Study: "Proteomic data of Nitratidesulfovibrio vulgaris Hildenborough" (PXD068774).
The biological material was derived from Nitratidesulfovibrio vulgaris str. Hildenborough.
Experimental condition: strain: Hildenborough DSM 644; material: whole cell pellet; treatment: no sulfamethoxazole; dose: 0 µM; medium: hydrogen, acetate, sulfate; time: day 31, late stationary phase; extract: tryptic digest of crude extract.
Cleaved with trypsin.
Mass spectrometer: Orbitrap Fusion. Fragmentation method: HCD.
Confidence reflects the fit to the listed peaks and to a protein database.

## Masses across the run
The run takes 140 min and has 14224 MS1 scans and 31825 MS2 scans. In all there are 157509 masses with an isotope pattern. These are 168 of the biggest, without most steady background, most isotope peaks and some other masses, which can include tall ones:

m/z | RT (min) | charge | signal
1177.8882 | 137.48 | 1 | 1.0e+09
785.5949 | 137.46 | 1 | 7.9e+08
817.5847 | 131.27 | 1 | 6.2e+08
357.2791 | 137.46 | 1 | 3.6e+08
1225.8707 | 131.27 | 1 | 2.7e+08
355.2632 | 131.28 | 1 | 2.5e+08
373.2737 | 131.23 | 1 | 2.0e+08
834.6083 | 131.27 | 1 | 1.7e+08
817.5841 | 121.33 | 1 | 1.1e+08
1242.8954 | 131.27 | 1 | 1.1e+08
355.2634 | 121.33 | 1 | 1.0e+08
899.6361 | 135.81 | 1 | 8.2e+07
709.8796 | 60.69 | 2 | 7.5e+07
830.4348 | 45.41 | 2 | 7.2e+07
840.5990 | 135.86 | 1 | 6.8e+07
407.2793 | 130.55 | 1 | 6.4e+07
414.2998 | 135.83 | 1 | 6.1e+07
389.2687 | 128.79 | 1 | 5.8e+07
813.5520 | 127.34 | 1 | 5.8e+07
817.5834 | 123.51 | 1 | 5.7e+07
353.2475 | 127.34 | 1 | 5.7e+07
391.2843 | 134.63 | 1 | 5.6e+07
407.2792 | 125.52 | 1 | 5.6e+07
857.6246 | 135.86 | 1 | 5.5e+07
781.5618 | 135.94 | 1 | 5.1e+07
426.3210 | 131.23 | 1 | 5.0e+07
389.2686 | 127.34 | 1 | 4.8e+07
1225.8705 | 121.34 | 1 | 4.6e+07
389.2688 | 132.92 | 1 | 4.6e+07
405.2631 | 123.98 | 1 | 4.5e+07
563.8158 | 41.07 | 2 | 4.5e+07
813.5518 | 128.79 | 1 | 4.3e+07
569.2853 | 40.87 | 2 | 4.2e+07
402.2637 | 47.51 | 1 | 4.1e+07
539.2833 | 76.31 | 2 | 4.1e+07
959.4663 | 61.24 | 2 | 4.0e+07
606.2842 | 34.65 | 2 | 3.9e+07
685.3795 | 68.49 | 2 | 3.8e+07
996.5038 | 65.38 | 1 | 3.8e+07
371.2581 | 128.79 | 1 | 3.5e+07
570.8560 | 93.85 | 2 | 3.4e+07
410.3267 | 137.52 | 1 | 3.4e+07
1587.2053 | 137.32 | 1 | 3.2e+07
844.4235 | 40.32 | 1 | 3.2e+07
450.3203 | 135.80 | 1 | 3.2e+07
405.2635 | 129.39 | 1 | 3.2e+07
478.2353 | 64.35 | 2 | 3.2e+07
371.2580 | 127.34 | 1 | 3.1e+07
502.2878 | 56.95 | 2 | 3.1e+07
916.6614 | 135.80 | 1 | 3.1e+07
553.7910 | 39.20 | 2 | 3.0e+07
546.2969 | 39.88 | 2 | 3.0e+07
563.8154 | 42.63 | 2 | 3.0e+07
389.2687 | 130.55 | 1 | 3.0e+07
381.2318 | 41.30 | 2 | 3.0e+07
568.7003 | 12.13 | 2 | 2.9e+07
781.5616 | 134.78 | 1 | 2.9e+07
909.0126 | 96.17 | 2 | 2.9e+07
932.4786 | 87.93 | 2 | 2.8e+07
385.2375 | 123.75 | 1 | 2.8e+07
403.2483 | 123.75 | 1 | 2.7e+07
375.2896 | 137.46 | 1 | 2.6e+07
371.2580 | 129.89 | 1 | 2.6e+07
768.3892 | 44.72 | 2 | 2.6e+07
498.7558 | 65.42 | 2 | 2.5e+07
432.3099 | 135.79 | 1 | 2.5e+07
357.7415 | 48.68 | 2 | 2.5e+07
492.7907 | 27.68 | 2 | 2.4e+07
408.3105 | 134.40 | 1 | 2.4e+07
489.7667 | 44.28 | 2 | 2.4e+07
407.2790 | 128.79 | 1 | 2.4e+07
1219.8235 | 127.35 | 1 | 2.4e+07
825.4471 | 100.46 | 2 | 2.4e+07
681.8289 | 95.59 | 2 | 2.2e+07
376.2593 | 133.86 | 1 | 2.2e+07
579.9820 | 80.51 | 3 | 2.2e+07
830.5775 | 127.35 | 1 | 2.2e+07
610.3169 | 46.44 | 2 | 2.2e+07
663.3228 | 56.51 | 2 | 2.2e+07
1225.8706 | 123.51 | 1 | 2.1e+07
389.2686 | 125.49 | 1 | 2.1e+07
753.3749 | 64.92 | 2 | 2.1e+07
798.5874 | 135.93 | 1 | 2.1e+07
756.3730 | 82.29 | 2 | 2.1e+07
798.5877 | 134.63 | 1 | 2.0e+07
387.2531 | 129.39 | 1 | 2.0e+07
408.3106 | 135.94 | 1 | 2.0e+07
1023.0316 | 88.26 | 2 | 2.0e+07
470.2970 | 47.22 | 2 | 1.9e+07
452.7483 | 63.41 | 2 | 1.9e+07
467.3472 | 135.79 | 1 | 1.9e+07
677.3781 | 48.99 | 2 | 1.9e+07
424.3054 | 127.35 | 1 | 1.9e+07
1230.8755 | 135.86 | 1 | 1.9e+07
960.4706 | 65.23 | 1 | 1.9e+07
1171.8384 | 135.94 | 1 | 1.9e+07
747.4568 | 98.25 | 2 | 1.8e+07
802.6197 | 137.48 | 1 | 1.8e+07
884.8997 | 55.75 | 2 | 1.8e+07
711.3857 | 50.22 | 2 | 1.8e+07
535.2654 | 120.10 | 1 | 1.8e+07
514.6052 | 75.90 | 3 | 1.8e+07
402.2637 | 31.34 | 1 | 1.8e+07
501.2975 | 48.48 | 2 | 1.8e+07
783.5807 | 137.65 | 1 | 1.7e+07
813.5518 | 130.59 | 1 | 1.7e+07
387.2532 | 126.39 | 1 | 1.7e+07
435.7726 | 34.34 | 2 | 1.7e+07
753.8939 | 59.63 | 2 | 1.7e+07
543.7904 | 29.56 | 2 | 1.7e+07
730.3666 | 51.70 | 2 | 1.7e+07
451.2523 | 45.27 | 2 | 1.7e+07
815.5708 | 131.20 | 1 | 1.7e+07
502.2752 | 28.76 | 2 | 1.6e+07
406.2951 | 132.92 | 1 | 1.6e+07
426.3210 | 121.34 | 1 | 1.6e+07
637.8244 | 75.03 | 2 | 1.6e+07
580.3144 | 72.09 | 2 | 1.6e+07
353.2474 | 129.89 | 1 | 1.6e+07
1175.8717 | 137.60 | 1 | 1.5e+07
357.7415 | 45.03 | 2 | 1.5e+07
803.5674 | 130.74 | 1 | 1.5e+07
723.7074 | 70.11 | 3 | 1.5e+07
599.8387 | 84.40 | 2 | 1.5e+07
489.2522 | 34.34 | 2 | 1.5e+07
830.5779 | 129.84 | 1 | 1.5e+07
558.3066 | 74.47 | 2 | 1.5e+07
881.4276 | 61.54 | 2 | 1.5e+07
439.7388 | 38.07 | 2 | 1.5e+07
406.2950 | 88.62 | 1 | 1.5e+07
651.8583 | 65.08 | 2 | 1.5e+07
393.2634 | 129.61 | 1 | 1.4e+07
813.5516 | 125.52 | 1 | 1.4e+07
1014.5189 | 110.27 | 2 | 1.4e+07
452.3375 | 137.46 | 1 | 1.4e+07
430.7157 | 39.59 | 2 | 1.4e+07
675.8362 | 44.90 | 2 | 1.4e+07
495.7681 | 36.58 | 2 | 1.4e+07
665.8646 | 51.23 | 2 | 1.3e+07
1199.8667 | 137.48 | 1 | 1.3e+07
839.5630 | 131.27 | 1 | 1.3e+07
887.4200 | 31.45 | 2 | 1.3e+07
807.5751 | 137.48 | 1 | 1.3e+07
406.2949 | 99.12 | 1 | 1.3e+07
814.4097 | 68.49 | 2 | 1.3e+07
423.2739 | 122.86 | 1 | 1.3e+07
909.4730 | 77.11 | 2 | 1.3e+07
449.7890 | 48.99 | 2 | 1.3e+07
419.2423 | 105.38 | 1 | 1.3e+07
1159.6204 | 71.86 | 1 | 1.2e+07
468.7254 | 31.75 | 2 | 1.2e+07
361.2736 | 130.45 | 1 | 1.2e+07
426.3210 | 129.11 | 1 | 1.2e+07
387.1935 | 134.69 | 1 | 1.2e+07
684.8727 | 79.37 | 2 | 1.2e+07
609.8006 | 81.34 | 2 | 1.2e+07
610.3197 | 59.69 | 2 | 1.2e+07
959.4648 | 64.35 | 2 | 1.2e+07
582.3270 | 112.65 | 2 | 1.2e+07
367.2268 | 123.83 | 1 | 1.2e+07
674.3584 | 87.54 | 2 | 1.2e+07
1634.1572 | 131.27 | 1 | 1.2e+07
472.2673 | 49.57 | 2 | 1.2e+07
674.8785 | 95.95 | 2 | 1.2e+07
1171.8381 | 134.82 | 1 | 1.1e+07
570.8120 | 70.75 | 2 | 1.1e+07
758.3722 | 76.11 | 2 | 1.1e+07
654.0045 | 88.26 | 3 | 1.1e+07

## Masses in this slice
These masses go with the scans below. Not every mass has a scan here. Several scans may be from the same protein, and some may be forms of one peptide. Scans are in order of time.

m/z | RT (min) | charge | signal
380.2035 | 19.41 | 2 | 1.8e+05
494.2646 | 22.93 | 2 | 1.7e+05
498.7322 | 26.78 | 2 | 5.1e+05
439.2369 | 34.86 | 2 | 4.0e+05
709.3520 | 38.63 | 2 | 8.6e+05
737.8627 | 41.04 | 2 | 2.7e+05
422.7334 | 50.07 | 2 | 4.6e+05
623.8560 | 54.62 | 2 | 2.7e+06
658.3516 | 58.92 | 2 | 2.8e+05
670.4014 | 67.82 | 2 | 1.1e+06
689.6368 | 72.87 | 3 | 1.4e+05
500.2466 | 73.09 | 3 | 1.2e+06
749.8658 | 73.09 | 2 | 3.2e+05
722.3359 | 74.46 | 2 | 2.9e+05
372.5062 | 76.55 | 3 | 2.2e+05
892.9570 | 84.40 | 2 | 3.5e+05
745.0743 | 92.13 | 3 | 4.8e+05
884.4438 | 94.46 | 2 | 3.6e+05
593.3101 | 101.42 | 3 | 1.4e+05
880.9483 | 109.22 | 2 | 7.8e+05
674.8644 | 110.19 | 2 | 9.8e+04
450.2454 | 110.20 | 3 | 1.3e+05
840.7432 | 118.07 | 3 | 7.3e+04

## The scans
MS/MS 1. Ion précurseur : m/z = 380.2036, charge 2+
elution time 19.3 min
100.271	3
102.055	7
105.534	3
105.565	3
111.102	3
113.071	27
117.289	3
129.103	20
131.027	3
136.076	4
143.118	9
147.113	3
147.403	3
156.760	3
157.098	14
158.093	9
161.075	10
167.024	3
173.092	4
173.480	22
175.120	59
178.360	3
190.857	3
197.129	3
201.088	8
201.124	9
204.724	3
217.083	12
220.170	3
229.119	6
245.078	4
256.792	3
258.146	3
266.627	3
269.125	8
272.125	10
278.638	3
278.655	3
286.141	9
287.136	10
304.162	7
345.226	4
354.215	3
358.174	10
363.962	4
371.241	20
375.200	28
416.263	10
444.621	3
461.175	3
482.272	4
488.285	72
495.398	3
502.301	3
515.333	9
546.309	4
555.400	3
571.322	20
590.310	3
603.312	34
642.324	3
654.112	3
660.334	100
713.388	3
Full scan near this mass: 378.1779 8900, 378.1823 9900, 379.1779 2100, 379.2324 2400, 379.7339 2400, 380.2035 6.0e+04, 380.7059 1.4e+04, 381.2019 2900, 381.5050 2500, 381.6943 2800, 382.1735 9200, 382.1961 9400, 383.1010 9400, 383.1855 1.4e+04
Peptide: VGDLAER
Confidence in the match: firm, 99%
Alternatives: none close
Identified fragments:
102.06 E immonium
129.10 a2
157.10 b2
158.09 y1-NH3
173.09 internal AE-CO
175.12 y1
201.09 internal AE
201.12 internal DL-CO
229.12 internal DL
272.13 b3
286.14 internal GDL
287.14 y2-NH3
304.16 y2
358.17 y3-NH3
375.20 y3
488.29 y4
603.31 y5
642.32 y6-H2O
660.33 y6

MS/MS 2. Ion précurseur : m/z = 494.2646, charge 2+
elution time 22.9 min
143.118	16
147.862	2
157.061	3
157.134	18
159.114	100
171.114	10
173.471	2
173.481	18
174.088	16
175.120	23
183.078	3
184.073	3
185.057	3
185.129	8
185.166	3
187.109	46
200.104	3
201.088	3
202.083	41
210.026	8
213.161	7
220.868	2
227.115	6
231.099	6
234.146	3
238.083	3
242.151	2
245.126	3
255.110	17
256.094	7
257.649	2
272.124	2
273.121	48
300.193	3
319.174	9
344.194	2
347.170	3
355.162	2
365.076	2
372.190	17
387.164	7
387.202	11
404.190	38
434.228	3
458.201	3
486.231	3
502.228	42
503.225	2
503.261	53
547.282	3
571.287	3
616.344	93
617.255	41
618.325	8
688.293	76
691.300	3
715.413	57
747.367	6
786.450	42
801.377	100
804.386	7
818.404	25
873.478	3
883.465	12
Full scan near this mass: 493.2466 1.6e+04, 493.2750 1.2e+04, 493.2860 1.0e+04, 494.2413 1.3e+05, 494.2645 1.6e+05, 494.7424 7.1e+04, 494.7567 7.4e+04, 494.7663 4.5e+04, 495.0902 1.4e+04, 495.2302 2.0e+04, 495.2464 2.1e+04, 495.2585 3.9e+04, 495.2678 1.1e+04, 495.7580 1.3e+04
Peptide: NSAVIVGGDR
Confidence in the match: firm, 99%
Alternatives: none close
Identified fragments:
174.09 a2
175.12 y1
184.07 b2-H2O
185.06 b2-NH3
185.17 internal VI-CO
202.08 b2
213.16 internal VI
245.13 a3
255.11 b3-H2O
256.09 b3-NH3
273.12 b3
344.19 a4
347.17 y3
355.16 b4-NH3
372.19 b4
387.16 y4-NH3
404.19 y4
486.23 y5-NH3
503.26 y5
616.34 y6
715.41 y7
786.45 y8
873.48 y9
Looks chimeric with: AVAEALDSGR, charge 2, m/z 494.76; its peaks: b2 171.11, b3 242.15, y3 319.17, y5 547.28, y6 618.33, y7 747.37, y8 818.40

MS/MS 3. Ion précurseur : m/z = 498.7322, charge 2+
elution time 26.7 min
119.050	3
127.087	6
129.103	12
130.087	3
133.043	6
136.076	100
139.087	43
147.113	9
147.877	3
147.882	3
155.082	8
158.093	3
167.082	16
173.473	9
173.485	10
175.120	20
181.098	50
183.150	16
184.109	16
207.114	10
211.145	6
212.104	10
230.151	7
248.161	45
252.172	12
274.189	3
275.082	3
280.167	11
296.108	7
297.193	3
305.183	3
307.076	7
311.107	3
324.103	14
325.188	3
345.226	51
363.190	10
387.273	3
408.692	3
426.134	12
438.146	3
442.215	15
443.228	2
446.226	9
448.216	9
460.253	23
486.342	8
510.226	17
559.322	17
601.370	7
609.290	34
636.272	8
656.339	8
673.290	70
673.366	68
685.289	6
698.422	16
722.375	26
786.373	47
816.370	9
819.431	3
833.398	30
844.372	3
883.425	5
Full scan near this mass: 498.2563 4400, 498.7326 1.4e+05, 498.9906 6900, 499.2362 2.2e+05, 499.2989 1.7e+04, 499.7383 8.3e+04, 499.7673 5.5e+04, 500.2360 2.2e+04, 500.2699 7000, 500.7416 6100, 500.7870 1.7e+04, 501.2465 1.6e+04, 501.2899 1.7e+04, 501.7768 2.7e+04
Peptide: YC(cam)NVDGIR
Confidence in the match: firm, 99%
Alternatives: none close
Identified fragments:
133.04 C(cam) immonium
136.08 Y immonium
158.09 y1-NH3
175.12 y1
280.17 y5++
296.11 a2
324.10 b2
345.23 y3
408.69 y7-NH3++
438.15 b3
443.23 y4-NH3
460.25 y4
559.32 y5
656.34 y6-NH3
673.37 y6
816.37 y7-NH3
833.40 y7

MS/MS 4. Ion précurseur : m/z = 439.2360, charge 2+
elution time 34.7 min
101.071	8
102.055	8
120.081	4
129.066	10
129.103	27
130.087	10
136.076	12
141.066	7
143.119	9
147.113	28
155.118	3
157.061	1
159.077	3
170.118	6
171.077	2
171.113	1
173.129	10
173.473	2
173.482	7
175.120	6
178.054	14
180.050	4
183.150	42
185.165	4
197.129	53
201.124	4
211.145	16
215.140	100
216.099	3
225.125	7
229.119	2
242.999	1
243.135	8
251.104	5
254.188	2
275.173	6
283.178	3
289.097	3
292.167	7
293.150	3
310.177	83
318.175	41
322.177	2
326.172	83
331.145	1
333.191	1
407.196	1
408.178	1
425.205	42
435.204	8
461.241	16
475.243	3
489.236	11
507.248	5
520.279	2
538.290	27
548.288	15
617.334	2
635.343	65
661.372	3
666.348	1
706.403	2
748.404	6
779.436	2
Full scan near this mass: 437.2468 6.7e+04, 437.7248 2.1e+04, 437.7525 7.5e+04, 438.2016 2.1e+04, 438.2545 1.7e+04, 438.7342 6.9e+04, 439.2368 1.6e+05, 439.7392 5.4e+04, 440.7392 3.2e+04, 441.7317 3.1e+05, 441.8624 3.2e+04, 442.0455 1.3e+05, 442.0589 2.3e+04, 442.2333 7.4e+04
Peptide: ELPIDYK
Confidence in the match: firm, 99%
Alternatives: none close
Identified fragments:
102.06 a1
129.10 y1-H2O
130.09 y1-NH3
136.08 Y immonium
147.11 y1
183.15 internal LP-CO
201.12 internal ID-CO
211.15 internal LP
215.14 a2
225.13 b2-H2O
229.12 internal ID
243.14 b2
292.17 y2-H2O
293.15 y2-NH3
310.18 y2
318.18 y5++
322.18 b3-H2O
326.17 internal PID
407.20 y3-H2O
408.18 y3-NH3
425.21 y3
489.24 internal PIDY
520.28 y4-H2O
538.29 y4
617.33 y5-H2O
635.34 y5
Looks chimeric with: GASILC(cam)GAK, charge 2, m/z 438.73; its peaks: b2 129.07, b3 216.10, y3 275.17, y4 435.20, y5 548.29, y6 661.37, y7 748.40

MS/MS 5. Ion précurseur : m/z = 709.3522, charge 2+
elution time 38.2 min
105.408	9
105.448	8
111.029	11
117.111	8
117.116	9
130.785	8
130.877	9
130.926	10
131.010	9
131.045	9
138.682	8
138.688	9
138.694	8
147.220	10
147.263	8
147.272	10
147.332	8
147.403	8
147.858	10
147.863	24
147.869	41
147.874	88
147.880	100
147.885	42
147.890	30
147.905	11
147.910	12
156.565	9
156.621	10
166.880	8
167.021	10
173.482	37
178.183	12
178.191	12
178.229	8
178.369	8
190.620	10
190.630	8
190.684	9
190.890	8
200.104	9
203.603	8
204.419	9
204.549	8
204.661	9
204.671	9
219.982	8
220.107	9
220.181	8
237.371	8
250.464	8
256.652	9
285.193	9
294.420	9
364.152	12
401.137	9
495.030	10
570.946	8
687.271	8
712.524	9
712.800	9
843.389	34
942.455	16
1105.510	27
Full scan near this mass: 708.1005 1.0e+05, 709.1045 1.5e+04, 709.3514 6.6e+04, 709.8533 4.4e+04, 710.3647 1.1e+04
Peptide: AAGIYVGSTSGYSGK
Confidence in the match: good, 90%
Alternatives: none close
Identified fragments:
200.10 b3
843.39 y9
942.46 y10
1105.51 y11

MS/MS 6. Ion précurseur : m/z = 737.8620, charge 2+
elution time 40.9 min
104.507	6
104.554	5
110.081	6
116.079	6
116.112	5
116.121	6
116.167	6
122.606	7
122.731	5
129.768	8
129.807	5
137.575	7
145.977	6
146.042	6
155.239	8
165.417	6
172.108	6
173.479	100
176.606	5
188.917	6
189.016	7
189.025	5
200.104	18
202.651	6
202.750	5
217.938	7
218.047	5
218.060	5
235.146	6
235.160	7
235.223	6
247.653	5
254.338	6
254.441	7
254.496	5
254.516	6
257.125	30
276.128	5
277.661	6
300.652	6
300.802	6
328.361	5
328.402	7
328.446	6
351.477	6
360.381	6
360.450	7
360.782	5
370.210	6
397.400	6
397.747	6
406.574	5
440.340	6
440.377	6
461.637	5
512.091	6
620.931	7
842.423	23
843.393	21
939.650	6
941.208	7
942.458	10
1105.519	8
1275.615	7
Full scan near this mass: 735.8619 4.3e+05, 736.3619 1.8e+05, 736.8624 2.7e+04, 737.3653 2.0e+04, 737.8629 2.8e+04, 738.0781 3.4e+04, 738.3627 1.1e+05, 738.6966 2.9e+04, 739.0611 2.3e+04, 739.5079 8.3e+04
Peptide: (cam)-AAGIYVGSTSGYSGK
Confidence in the match: speculative, 35%
Alternatives: none close
Identified fragments:
172.11 a2
200.10 b2
257.13 b3
370.21 b4
843.39 y9
942.46 y10
1105.52 y11
1275.62 y13

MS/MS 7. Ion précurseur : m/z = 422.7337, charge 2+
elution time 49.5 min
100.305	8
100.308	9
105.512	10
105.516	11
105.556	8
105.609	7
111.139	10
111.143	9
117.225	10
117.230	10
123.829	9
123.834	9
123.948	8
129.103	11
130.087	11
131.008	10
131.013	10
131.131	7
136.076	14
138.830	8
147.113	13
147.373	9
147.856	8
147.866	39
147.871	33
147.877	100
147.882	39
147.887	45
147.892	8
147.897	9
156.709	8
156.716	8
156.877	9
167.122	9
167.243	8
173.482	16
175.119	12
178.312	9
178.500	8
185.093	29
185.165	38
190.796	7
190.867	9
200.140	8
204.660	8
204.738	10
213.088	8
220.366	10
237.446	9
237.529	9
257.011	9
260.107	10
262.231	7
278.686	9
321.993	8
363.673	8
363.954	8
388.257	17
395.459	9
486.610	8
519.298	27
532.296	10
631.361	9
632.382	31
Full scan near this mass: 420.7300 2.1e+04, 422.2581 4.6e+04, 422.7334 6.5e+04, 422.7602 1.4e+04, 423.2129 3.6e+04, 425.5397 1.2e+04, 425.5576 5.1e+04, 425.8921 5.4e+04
Peptide: DPLMGAIK
Confidence in the match: firm, 98%
Alternatives: none close
Identified fragments:
129.10 y1-H2O
130.09 y1-NH3
147.11 y1
185.09 a2
213.09 b2
388.26 y4
519.30 y5
632.38 y6

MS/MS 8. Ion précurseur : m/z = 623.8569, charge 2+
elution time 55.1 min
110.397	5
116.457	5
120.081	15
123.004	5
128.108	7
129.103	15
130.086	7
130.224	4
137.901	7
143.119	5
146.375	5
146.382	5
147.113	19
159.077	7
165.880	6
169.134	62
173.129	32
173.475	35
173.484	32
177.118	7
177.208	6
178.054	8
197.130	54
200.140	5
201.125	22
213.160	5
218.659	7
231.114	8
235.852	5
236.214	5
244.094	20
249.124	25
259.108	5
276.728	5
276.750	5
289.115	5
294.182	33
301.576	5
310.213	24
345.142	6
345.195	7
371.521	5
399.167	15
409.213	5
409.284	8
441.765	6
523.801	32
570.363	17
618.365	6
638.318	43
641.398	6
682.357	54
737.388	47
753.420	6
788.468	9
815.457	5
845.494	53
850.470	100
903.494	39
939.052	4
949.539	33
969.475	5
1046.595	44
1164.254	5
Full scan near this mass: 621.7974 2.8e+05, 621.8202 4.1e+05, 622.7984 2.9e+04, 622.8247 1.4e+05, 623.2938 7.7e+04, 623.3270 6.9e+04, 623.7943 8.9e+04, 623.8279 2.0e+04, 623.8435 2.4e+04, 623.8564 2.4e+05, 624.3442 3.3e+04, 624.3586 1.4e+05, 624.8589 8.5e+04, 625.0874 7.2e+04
Peptide: VTPVLVTQDFK
Confidence in the match: firm, 99%
Alternatives: none close
Identified fragments:
120.08 F immonium
129.10 y1-H2O
130.09 y1-NH3
147.11 y1
173.13 a2
201.13 b2
294.18 y2
310.21 internal PVL
345.14 internal TQD
409.21 y3
409.28 internal PVLV
523.80 y9++
638.32 y5
737.39 y6
850.47 y7
949.54 y8
1046.60 y9
Looks chimeric with: SSNIGFAGPGVIK, charge 2, m/z 623.84; its peaks: b3 289.12, y6 570.36, y7 641.40, y8 788.47, y9 845.49

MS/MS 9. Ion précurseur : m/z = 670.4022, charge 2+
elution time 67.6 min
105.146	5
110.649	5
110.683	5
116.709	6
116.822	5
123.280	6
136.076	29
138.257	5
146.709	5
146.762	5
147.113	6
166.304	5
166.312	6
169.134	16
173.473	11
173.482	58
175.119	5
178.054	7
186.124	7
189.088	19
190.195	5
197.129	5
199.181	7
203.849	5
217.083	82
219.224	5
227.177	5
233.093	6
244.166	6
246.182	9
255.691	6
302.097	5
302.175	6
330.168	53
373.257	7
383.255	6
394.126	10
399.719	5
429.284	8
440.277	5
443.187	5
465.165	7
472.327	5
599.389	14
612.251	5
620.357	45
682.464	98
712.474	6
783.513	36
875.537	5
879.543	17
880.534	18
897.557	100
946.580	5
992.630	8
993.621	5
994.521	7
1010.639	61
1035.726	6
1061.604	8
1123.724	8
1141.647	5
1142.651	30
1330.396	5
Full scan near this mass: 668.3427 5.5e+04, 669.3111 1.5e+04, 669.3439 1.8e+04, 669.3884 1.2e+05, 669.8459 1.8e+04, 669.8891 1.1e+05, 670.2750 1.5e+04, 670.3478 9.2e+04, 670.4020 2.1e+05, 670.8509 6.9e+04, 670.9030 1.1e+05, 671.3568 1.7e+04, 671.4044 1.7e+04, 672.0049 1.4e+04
Peptide: SEILNTPIVVVR
Confidence in the match: firm, 99%
Alternatives: none close
Identified fragments:
175.12 y1
189.09 a2
199.18 internal IL-CO
217.08 b2
227.18 internal IL
302.18 a3
330.17 b3
373.26 y3
383.26 y7-H2O++
440.28 y8-H2O++
472.33 y4
682.46 y6
783.51 y7
879.54 y8-H2O
880.53 y8-NH3
897.56 y8
992.63 y9-H2O
993.62 y9-NH3
1010.64 y9
1123.72 y10
Looks chimeric with: YDDAYLGIGKPK, charge 2, m/z 670.35; its peaks: y1 147.11, y2 244.17, b3 394.13, y4 429.28, b4 465.17, y6 599.39, y7 712.47, y8 875.54, y9 946.58, y10 1061.60

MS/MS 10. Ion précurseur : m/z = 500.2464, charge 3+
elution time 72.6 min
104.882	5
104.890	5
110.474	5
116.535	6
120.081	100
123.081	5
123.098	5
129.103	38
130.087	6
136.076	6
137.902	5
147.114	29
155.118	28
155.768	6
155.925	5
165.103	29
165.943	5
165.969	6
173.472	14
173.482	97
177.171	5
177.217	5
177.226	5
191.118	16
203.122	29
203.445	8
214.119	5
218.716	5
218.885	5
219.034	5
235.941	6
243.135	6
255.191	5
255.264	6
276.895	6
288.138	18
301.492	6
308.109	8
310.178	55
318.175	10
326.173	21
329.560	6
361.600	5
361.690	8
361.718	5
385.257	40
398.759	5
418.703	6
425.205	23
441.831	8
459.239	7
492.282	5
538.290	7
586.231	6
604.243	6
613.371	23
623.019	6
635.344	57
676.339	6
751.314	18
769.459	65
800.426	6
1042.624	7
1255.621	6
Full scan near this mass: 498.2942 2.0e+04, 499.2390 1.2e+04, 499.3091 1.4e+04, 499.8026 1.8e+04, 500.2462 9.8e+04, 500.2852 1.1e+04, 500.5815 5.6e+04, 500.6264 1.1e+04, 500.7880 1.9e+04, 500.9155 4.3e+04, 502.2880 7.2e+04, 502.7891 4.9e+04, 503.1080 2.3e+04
Compared with scan 4, this peptide measures about 621.26 Da heavier. Recurring here: that scan's y1, y2, y3, y4, y5 and y5++.
Peptide: FC(cam)ADKELPIDYK
Confidence in the match: firm, 99%
Alternatives: none close
Identified fragments:
120.08 F immonium
129.10 y1-H2O
130.09 y1-NH3
136.08 Y immonium
147.11 y1
308.11 b2
310.18 y2
318.18 y5++
326.17 internal PID
425.21 y3
538.29 y4
635.34 y5
676.34 y11++
751.31 b6

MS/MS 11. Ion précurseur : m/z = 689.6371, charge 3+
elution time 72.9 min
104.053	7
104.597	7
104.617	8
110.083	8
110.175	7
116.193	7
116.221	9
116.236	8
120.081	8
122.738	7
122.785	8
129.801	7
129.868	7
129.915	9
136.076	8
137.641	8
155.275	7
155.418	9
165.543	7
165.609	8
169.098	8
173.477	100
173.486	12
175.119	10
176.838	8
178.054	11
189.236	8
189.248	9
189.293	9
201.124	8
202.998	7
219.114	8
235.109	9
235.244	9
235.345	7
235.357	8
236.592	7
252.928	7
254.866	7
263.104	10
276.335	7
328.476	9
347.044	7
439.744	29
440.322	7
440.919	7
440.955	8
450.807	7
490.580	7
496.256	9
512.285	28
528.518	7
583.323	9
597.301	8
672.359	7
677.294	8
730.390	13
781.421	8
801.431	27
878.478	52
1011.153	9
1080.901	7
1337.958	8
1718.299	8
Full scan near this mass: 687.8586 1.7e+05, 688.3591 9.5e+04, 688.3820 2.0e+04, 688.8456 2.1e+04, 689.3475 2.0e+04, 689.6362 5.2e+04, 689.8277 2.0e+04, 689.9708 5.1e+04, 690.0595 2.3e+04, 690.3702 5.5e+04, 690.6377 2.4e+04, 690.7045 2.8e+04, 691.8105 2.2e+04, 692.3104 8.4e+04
Peptide: AFSGQC(cam)EDYMPAITSAYR
Confidence in the match: good, 90%
Alternatives: none close
Identified fragments:
104.05 M immonium
120.08 F immonium
136.08 Y immonium
175.12 y1
219.11 b2
439.74 y8++
496.26 y4
597.30 y5
781.42 y7
878.48 y8

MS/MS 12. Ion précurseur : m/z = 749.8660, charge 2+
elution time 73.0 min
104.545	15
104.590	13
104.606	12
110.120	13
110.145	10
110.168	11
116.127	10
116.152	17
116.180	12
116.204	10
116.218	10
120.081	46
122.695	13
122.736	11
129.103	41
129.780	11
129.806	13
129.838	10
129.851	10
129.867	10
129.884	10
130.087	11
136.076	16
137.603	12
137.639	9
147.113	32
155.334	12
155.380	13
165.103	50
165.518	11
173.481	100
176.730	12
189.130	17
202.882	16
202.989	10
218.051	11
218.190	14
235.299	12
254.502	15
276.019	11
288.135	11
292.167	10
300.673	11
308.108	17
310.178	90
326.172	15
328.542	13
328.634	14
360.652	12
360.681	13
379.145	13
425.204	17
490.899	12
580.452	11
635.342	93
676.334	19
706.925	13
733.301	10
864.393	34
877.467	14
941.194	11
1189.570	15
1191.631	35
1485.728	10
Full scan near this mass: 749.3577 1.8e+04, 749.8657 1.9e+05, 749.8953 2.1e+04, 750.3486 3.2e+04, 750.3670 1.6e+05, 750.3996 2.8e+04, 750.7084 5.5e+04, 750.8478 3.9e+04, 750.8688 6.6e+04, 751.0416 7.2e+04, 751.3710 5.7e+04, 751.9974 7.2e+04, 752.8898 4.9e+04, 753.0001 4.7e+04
The same neutral mass as scan 10, in a different charge state and at about the same time. Recurring here: that scan's b2, y1, y2, y3, y5 and y11++.
Peptide: FC(cam)ADKELPIDYK
Confidence in the match: firm, 99%
Alternatives: none close
Identified fragments:
120.08 F immonium
129.10 y1-H2O
130.09 y1-NH3
136.08 Y immonium
147.11 y1
292.17 y2-H2O
308.11 b2
310.18 y2
326.17 internal PID
379.15 b3
425.20 y3
635.34 y5
676.33 y11++
733.30 b6-H2O
864.39 b7
877.47 y7
1189.57 b10
1191.63 y10

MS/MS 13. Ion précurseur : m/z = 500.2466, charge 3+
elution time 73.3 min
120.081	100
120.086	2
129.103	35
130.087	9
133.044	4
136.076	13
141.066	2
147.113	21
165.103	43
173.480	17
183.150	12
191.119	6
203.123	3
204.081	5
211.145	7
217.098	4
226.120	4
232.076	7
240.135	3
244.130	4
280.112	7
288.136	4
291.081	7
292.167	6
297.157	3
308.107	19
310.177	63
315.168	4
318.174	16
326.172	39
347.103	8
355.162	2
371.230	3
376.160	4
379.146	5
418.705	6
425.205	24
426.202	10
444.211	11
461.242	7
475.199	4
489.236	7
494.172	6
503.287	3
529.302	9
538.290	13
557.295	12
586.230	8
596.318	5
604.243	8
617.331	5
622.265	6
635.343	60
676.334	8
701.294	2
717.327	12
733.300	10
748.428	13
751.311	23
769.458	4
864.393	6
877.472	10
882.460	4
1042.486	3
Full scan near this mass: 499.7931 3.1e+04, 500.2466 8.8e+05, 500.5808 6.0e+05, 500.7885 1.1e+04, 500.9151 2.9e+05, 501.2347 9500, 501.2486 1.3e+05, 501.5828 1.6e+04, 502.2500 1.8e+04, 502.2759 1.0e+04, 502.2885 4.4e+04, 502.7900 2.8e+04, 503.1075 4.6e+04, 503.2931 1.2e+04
Same neutral mass as scan 12, at another charge and at about the same time. The peaks in common include that scan's b3, b7, y1, y2, y3, y5, y7 and y11++.
Peptide: FC(cam)ADKELPIDYK
Confidence in the match: firm, 99%
Alternatives: none close
Identified fragments:
120.08 F immonium
129.10 y1-H2O
130.09 y1-NH3
133.04 C(cam) immonium
136.08 Y immonium
147.11 y1
183.15 internal LP-CO
204.08 internal C(cam)A-CO
211.15 internal LP
232.08 internal C(cam)A
244.13 internal DK
280.11 a2
292.17 y2-H2O
308.11 b2
310.18 y2
315.17 internal ADK
318.17 y5++
326.17 internal PID
347.10 internal C(cam)AD
371.23 internal KEL
376.16 b6++
379.15 b3
425.21 y3
444.21 internal ADKE
475.20 internal C(cam)ADK
489.24 internal PIDY
494.17 b4
503.29 y8++
538.29 y4
596.32 y10++
617.33 y5-H2O
622.27 b5
635.34 y5
676.33 y11++
733.30 b6-H2O
748.43 y6
751.31 b6
864.39 b7
877.47 y7

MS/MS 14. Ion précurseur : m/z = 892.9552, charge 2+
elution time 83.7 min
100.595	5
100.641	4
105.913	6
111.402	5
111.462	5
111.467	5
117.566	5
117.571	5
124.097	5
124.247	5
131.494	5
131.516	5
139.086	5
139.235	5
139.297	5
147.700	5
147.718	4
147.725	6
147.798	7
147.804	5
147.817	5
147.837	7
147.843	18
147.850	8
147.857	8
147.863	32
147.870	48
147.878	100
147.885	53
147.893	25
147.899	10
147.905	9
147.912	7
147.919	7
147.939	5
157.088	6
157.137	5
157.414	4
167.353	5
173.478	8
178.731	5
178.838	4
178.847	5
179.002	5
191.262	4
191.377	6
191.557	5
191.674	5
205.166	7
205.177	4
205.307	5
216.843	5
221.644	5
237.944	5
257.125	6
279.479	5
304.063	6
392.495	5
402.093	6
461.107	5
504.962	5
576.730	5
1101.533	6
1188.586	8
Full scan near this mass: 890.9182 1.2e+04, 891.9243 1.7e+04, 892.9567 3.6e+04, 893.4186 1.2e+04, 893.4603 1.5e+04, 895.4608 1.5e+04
Peptide: QGAQLVSSSIDFEYIK
Confidence in the match: tentative, 60%
Alternatives: none close
Identified fragments:
257.13 b3
1101.53 y9
1188.59 y10

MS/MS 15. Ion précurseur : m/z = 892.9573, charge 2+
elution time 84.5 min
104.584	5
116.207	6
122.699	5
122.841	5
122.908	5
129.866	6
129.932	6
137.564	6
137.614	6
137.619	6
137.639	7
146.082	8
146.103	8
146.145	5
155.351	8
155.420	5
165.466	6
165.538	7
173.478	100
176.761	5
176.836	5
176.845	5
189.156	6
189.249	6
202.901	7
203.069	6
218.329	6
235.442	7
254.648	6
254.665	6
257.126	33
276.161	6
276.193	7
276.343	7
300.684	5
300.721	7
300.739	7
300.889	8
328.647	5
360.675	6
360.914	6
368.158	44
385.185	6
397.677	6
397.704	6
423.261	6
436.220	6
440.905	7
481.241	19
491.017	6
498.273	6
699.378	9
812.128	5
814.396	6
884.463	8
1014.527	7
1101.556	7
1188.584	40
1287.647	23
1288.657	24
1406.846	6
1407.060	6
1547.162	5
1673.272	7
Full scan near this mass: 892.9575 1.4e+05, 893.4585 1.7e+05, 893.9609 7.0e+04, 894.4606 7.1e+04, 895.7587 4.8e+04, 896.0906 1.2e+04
Peptide: QGAQLVSSSIDFEYIK
Confidence in the match: firm, 99%
Alternatives: none close
Identified fragments:
257.13 b3
368.16 b4-NH3
385.19 b4
423.26 y3
481.24 b5-NH3
498.27 b5
699.38 y5
814.40 y6
1014.53 y8
1101.56 y9
1188.58 y10
1287.65 y11
1288.66 y11 isotope

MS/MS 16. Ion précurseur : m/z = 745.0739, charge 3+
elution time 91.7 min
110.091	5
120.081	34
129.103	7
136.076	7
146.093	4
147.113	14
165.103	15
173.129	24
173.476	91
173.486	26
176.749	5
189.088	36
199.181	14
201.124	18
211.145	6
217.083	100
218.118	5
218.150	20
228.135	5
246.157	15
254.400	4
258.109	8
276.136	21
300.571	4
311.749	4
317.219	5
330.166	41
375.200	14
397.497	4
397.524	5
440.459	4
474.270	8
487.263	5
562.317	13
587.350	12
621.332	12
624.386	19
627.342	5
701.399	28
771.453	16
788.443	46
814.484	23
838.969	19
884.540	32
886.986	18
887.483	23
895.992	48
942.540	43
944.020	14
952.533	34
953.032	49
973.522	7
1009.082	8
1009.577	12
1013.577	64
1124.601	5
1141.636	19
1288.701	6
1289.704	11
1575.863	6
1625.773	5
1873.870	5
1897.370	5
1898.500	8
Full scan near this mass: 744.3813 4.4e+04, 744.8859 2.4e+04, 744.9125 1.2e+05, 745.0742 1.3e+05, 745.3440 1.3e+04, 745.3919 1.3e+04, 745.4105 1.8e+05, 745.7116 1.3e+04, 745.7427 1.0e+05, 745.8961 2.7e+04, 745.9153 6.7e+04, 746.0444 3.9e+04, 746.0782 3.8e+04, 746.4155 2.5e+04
Peptide: SEILNTPIVVVRDDTYTVAK
Confidence in the match: good, 90%
Alternatives: none close
Identified fragments:
129.10 y1-H2O
136.08 Y immonium
147.11 y1
189.09 a2
201.12 y2-NH3
217.08 b2
218.15 y2
317.22 y3
330.17 b3
788.44 y14++
838.97 y15++
886.99 y16-H2O++
887.48 y16-NH3++
895.99 y16++
944.02 y17-NH3++
952.53 y17++
953.03 y17++ isotope
1009.08 y18++
1009.58 y18++ isotope
Looks chimeric with: SLFQAQLNLVEAR, charge 2, m/z 744.91; its peaks: y2 246.16, y3 375.20, y4 474.27, y5 587.35, y6 701.40, y7 814.48, y8 942.54, y9 1013.58, y10 1141.64, y11 1288.70

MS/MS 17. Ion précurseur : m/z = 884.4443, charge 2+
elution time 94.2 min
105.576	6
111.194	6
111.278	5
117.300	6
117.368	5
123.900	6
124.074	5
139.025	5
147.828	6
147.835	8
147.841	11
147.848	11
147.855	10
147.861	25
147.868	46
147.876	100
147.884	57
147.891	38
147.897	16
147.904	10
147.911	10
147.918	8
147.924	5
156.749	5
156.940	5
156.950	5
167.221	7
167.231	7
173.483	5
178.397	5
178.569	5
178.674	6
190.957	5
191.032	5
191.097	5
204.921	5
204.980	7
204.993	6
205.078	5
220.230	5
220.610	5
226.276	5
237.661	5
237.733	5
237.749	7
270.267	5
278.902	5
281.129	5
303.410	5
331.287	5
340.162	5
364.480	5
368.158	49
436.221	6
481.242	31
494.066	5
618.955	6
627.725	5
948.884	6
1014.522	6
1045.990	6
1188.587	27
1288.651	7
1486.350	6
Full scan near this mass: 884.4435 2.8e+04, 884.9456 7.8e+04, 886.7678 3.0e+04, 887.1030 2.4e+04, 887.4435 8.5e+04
Compared with scan 15, the neutral mass is about 17.03 Da lighter. The peaks in common include that scan's y8 and y10. Moved by the same mass: scan 15's b4 to 368.16, b5 to 481.24.
Peptide: (pyro)-QGAQLVSSSIDFEYIK
Confidence in the match: good, 90%
Alternatives: none close
Identified fragments:
340.16 a4
368.16 b4
481.24 b5
1014.52 y8
1188.59 y10

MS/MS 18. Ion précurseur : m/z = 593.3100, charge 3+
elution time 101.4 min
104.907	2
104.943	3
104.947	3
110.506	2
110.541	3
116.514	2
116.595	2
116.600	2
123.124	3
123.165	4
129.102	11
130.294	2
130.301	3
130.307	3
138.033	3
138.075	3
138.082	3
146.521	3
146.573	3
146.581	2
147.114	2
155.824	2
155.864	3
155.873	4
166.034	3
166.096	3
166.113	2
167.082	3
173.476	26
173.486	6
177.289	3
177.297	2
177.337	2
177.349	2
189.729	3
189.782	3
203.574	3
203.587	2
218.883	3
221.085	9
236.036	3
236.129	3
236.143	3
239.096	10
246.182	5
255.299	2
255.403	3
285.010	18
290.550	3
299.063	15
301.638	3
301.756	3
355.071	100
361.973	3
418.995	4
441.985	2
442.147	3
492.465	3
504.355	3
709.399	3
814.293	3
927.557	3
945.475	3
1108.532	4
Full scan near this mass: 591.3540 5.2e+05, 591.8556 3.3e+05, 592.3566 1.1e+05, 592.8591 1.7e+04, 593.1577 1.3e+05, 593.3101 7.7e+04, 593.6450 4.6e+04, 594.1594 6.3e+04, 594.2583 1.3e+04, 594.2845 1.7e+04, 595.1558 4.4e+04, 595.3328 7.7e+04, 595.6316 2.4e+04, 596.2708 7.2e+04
Peptide: QMALLIYTATHSSDVK
Confidence in the match: good, 90%
Alternatives: none close
Identified fragments:
129.10 y1-H2O
147.11 y1
246.18 y2
945.48 y9
1108.53 y10

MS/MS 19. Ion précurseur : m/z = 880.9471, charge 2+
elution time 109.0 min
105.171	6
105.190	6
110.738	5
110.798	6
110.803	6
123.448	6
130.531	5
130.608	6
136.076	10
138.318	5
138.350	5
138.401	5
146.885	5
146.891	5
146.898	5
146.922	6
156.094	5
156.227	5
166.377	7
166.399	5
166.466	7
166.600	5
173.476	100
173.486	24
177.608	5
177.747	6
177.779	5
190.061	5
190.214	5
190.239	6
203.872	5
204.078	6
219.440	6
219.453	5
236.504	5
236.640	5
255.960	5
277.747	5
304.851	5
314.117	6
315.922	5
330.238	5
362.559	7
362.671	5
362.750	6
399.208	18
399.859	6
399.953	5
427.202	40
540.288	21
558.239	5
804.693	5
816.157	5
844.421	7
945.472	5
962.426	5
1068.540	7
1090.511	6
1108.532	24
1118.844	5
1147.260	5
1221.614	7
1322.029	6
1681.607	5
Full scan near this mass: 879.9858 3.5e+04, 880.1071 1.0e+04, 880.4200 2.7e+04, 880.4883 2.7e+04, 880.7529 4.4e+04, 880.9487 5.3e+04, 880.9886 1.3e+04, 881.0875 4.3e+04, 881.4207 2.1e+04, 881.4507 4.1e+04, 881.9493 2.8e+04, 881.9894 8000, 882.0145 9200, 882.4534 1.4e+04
Peptide: (pyro)-QMALLIYTATHSSDVK
Confidence in the match: good, 90%
Alternatives: none close
Identified fragments:
136.08 Y immonium
314.12 b3
399.21 a4
427.20 b4
540.29 b5
844.42 y8
945.47 y9
1090.51 y10-H2O
1108.53 y10
1221.61 y11

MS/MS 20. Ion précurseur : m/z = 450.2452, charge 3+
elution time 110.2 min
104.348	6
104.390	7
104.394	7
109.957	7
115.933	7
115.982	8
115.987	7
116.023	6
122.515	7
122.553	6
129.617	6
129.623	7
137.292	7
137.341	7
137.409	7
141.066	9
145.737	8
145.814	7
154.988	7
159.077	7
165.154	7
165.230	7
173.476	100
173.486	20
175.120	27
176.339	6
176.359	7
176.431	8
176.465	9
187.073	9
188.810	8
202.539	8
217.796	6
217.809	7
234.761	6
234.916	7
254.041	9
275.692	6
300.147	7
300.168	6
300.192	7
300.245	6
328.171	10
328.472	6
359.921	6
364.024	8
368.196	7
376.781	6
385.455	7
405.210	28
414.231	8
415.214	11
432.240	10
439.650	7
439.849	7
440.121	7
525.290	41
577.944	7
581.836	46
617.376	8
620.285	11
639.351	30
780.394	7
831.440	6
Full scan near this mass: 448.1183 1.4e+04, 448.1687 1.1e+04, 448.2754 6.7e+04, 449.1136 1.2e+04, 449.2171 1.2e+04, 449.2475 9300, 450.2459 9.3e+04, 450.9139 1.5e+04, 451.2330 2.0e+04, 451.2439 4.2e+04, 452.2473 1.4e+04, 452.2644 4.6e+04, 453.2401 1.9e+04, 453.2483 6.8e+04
Peptide: ADILRDFITER
Confidence in the match: firm, 99%
Alternatives: none close
Identified fragments:
159.08 a2
175.12 y1
187.07 b2
405.21 y3
525.29 y8++
581.84 y9++
639.35 y10++
780.39 y6
831.44 b7

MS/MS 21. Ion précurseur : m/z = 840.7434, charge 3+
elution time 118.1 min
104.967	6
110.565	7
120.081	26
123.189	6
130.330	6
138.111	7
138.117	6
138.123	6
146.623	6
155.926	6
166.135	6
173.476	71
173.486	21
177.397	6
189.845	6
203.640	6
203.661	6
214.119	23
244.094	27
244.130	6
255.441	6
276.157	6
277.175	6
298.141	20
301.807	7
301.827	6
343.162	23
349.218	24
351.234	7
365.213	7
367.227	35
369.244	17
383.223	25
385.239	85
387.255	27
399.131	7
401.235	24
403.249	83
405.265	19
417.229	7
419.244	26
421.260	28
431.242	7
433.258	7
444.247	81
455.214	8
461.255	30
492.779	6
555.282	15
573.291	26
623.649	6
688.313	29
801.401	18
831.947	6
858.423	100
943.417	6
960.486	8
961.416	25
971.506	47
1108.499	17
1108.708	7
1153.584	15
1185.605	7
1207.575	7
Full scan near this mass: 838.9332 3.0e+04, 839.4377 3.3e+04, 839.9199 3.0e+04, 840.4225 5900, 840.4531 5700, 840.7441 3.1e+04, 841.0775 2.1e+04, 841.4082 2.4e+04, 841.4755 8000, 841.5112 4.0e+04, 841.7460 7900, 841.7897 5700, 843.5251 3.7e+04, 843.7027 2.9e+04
Peptide: GGVLGDEDAFFVQDVLGLDEPAEK
Confidence in the match: firm, 99%
Alternatives: none close
Identified fragments:
120.08 F immonium
214.12 b3
276.16 y2
298.14 internal EPA
343.16 internal VQD
444.25 y4
455.21 internal LDEP
555.28 y5-H2O
573.29 y5
688.31 y6
801.40 y7
858.42 y8
943.42 b10-H2O
971.51 y9
1108.50 b11
1185.61 y11
1207.58 b12

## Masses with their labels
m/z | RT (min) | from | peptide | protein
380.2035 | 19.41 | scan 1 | VGDLAER | Cobyrinic acid a,c-diamide synthase family protein (Q72C46)
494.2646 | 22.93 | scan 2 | NSAVIVGGDR | Cobyrinic acid a,c-diamide synthase family protein (Q72C46)
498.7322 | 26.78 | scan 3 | YC(cam)NVDGIR | Cobyrinic acid a,c-diamide synthase family protein (Q72C46)
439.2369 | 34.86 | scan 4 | ELPIDYK | rpsR
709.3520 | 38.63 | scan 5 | AAGIYVGSTSGYSGK | Cobyrinic acid a,c-diamide synthase family protein (Q72C46)
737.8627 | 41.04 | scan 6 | (cam)-AAGIYVGSTSGYSGK (only a guess) | Cobyrinic acid a,c-diamide synthase family protein (Q72C46), if the peptide is right
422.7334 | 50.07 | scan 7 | DPLMGAIK | Cobyrinic acid a,c-diamide synthase family protein (Q72C46)
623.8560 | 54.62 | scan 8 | VTPVLVTQDFK | Cobyrinic acid a,c-diamide synthase family protein (Q72C46)
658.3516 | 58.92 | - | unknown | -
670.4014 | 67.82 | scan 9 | SEILNTPIVVVR | Cobyrinic acid a,c-diamide synthase family protein (Q72C46)
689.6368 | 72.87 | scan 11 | AFSGQC(cam)EDYMPAITSAYR | Cobyrinic acid a,c-diamide synthase family protein (Q72C46)
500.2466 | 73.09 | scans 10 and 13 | FC(cam)ADKELPIDYK | rpsR
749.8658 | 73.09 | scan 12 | FC(cam)ADKELPIDYK | rpsR
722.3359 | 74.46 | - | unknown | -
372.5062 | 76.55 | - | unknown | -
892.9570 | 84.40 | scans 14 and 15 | QGAQLVSSSIDFEYIK | Cobyrinic acid a,c-diamide synthase family protein (Q72C46)
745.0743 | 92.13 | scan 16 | SEILNTPIVVVRDDTYTVAK | Cobyrinic acid a,c-diamide synthase family protein (Q72C46)
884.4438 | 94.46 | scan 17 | (pyro)-QGAQLVSSSIDFEYIK | Cobyrinic acid a,c-diamide synthase family protein (Q72C46)
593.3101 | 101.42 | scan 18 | QMALLIYTATHSSDVK | rpsR
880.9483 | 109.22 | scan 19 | (pyro)-QMALLIYTATHSSDVK | rpsR
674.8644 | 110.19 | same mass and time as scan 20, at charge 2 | ADILRDFITER | rpsR
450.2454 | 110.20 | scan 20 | ADILRDFITER | rpsR
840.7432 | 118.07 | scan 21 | GGVLGDEDAFFVQDVLGLDEPAEK | Cobyrinic acid a,c-diamide synthase family protein (Q72C46)

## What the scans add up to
- Scans 1, 2, 3, 5, 7, 8, 9, 11, 15, 16, 17 and 21: 11 peptides of Cobyrinic acid a,c-diamide synthase family protein (DVU_1438, Q72C46). These scans cover residues 2-16, 48-82, 85-102, 124-131, 204-218, 256-265, 296-315 and 334-349 of its 354 residues. Scans 6 and 14 may belong here too.
- Scans 4, 10, 12, 13, 18, 19 and 20: 4 peptides of Small ribosomal subunit protein bS18 (rpsR, Q72DH2). These scans cover residues 16-27, 29-39 and 67-82 of its 87 residues.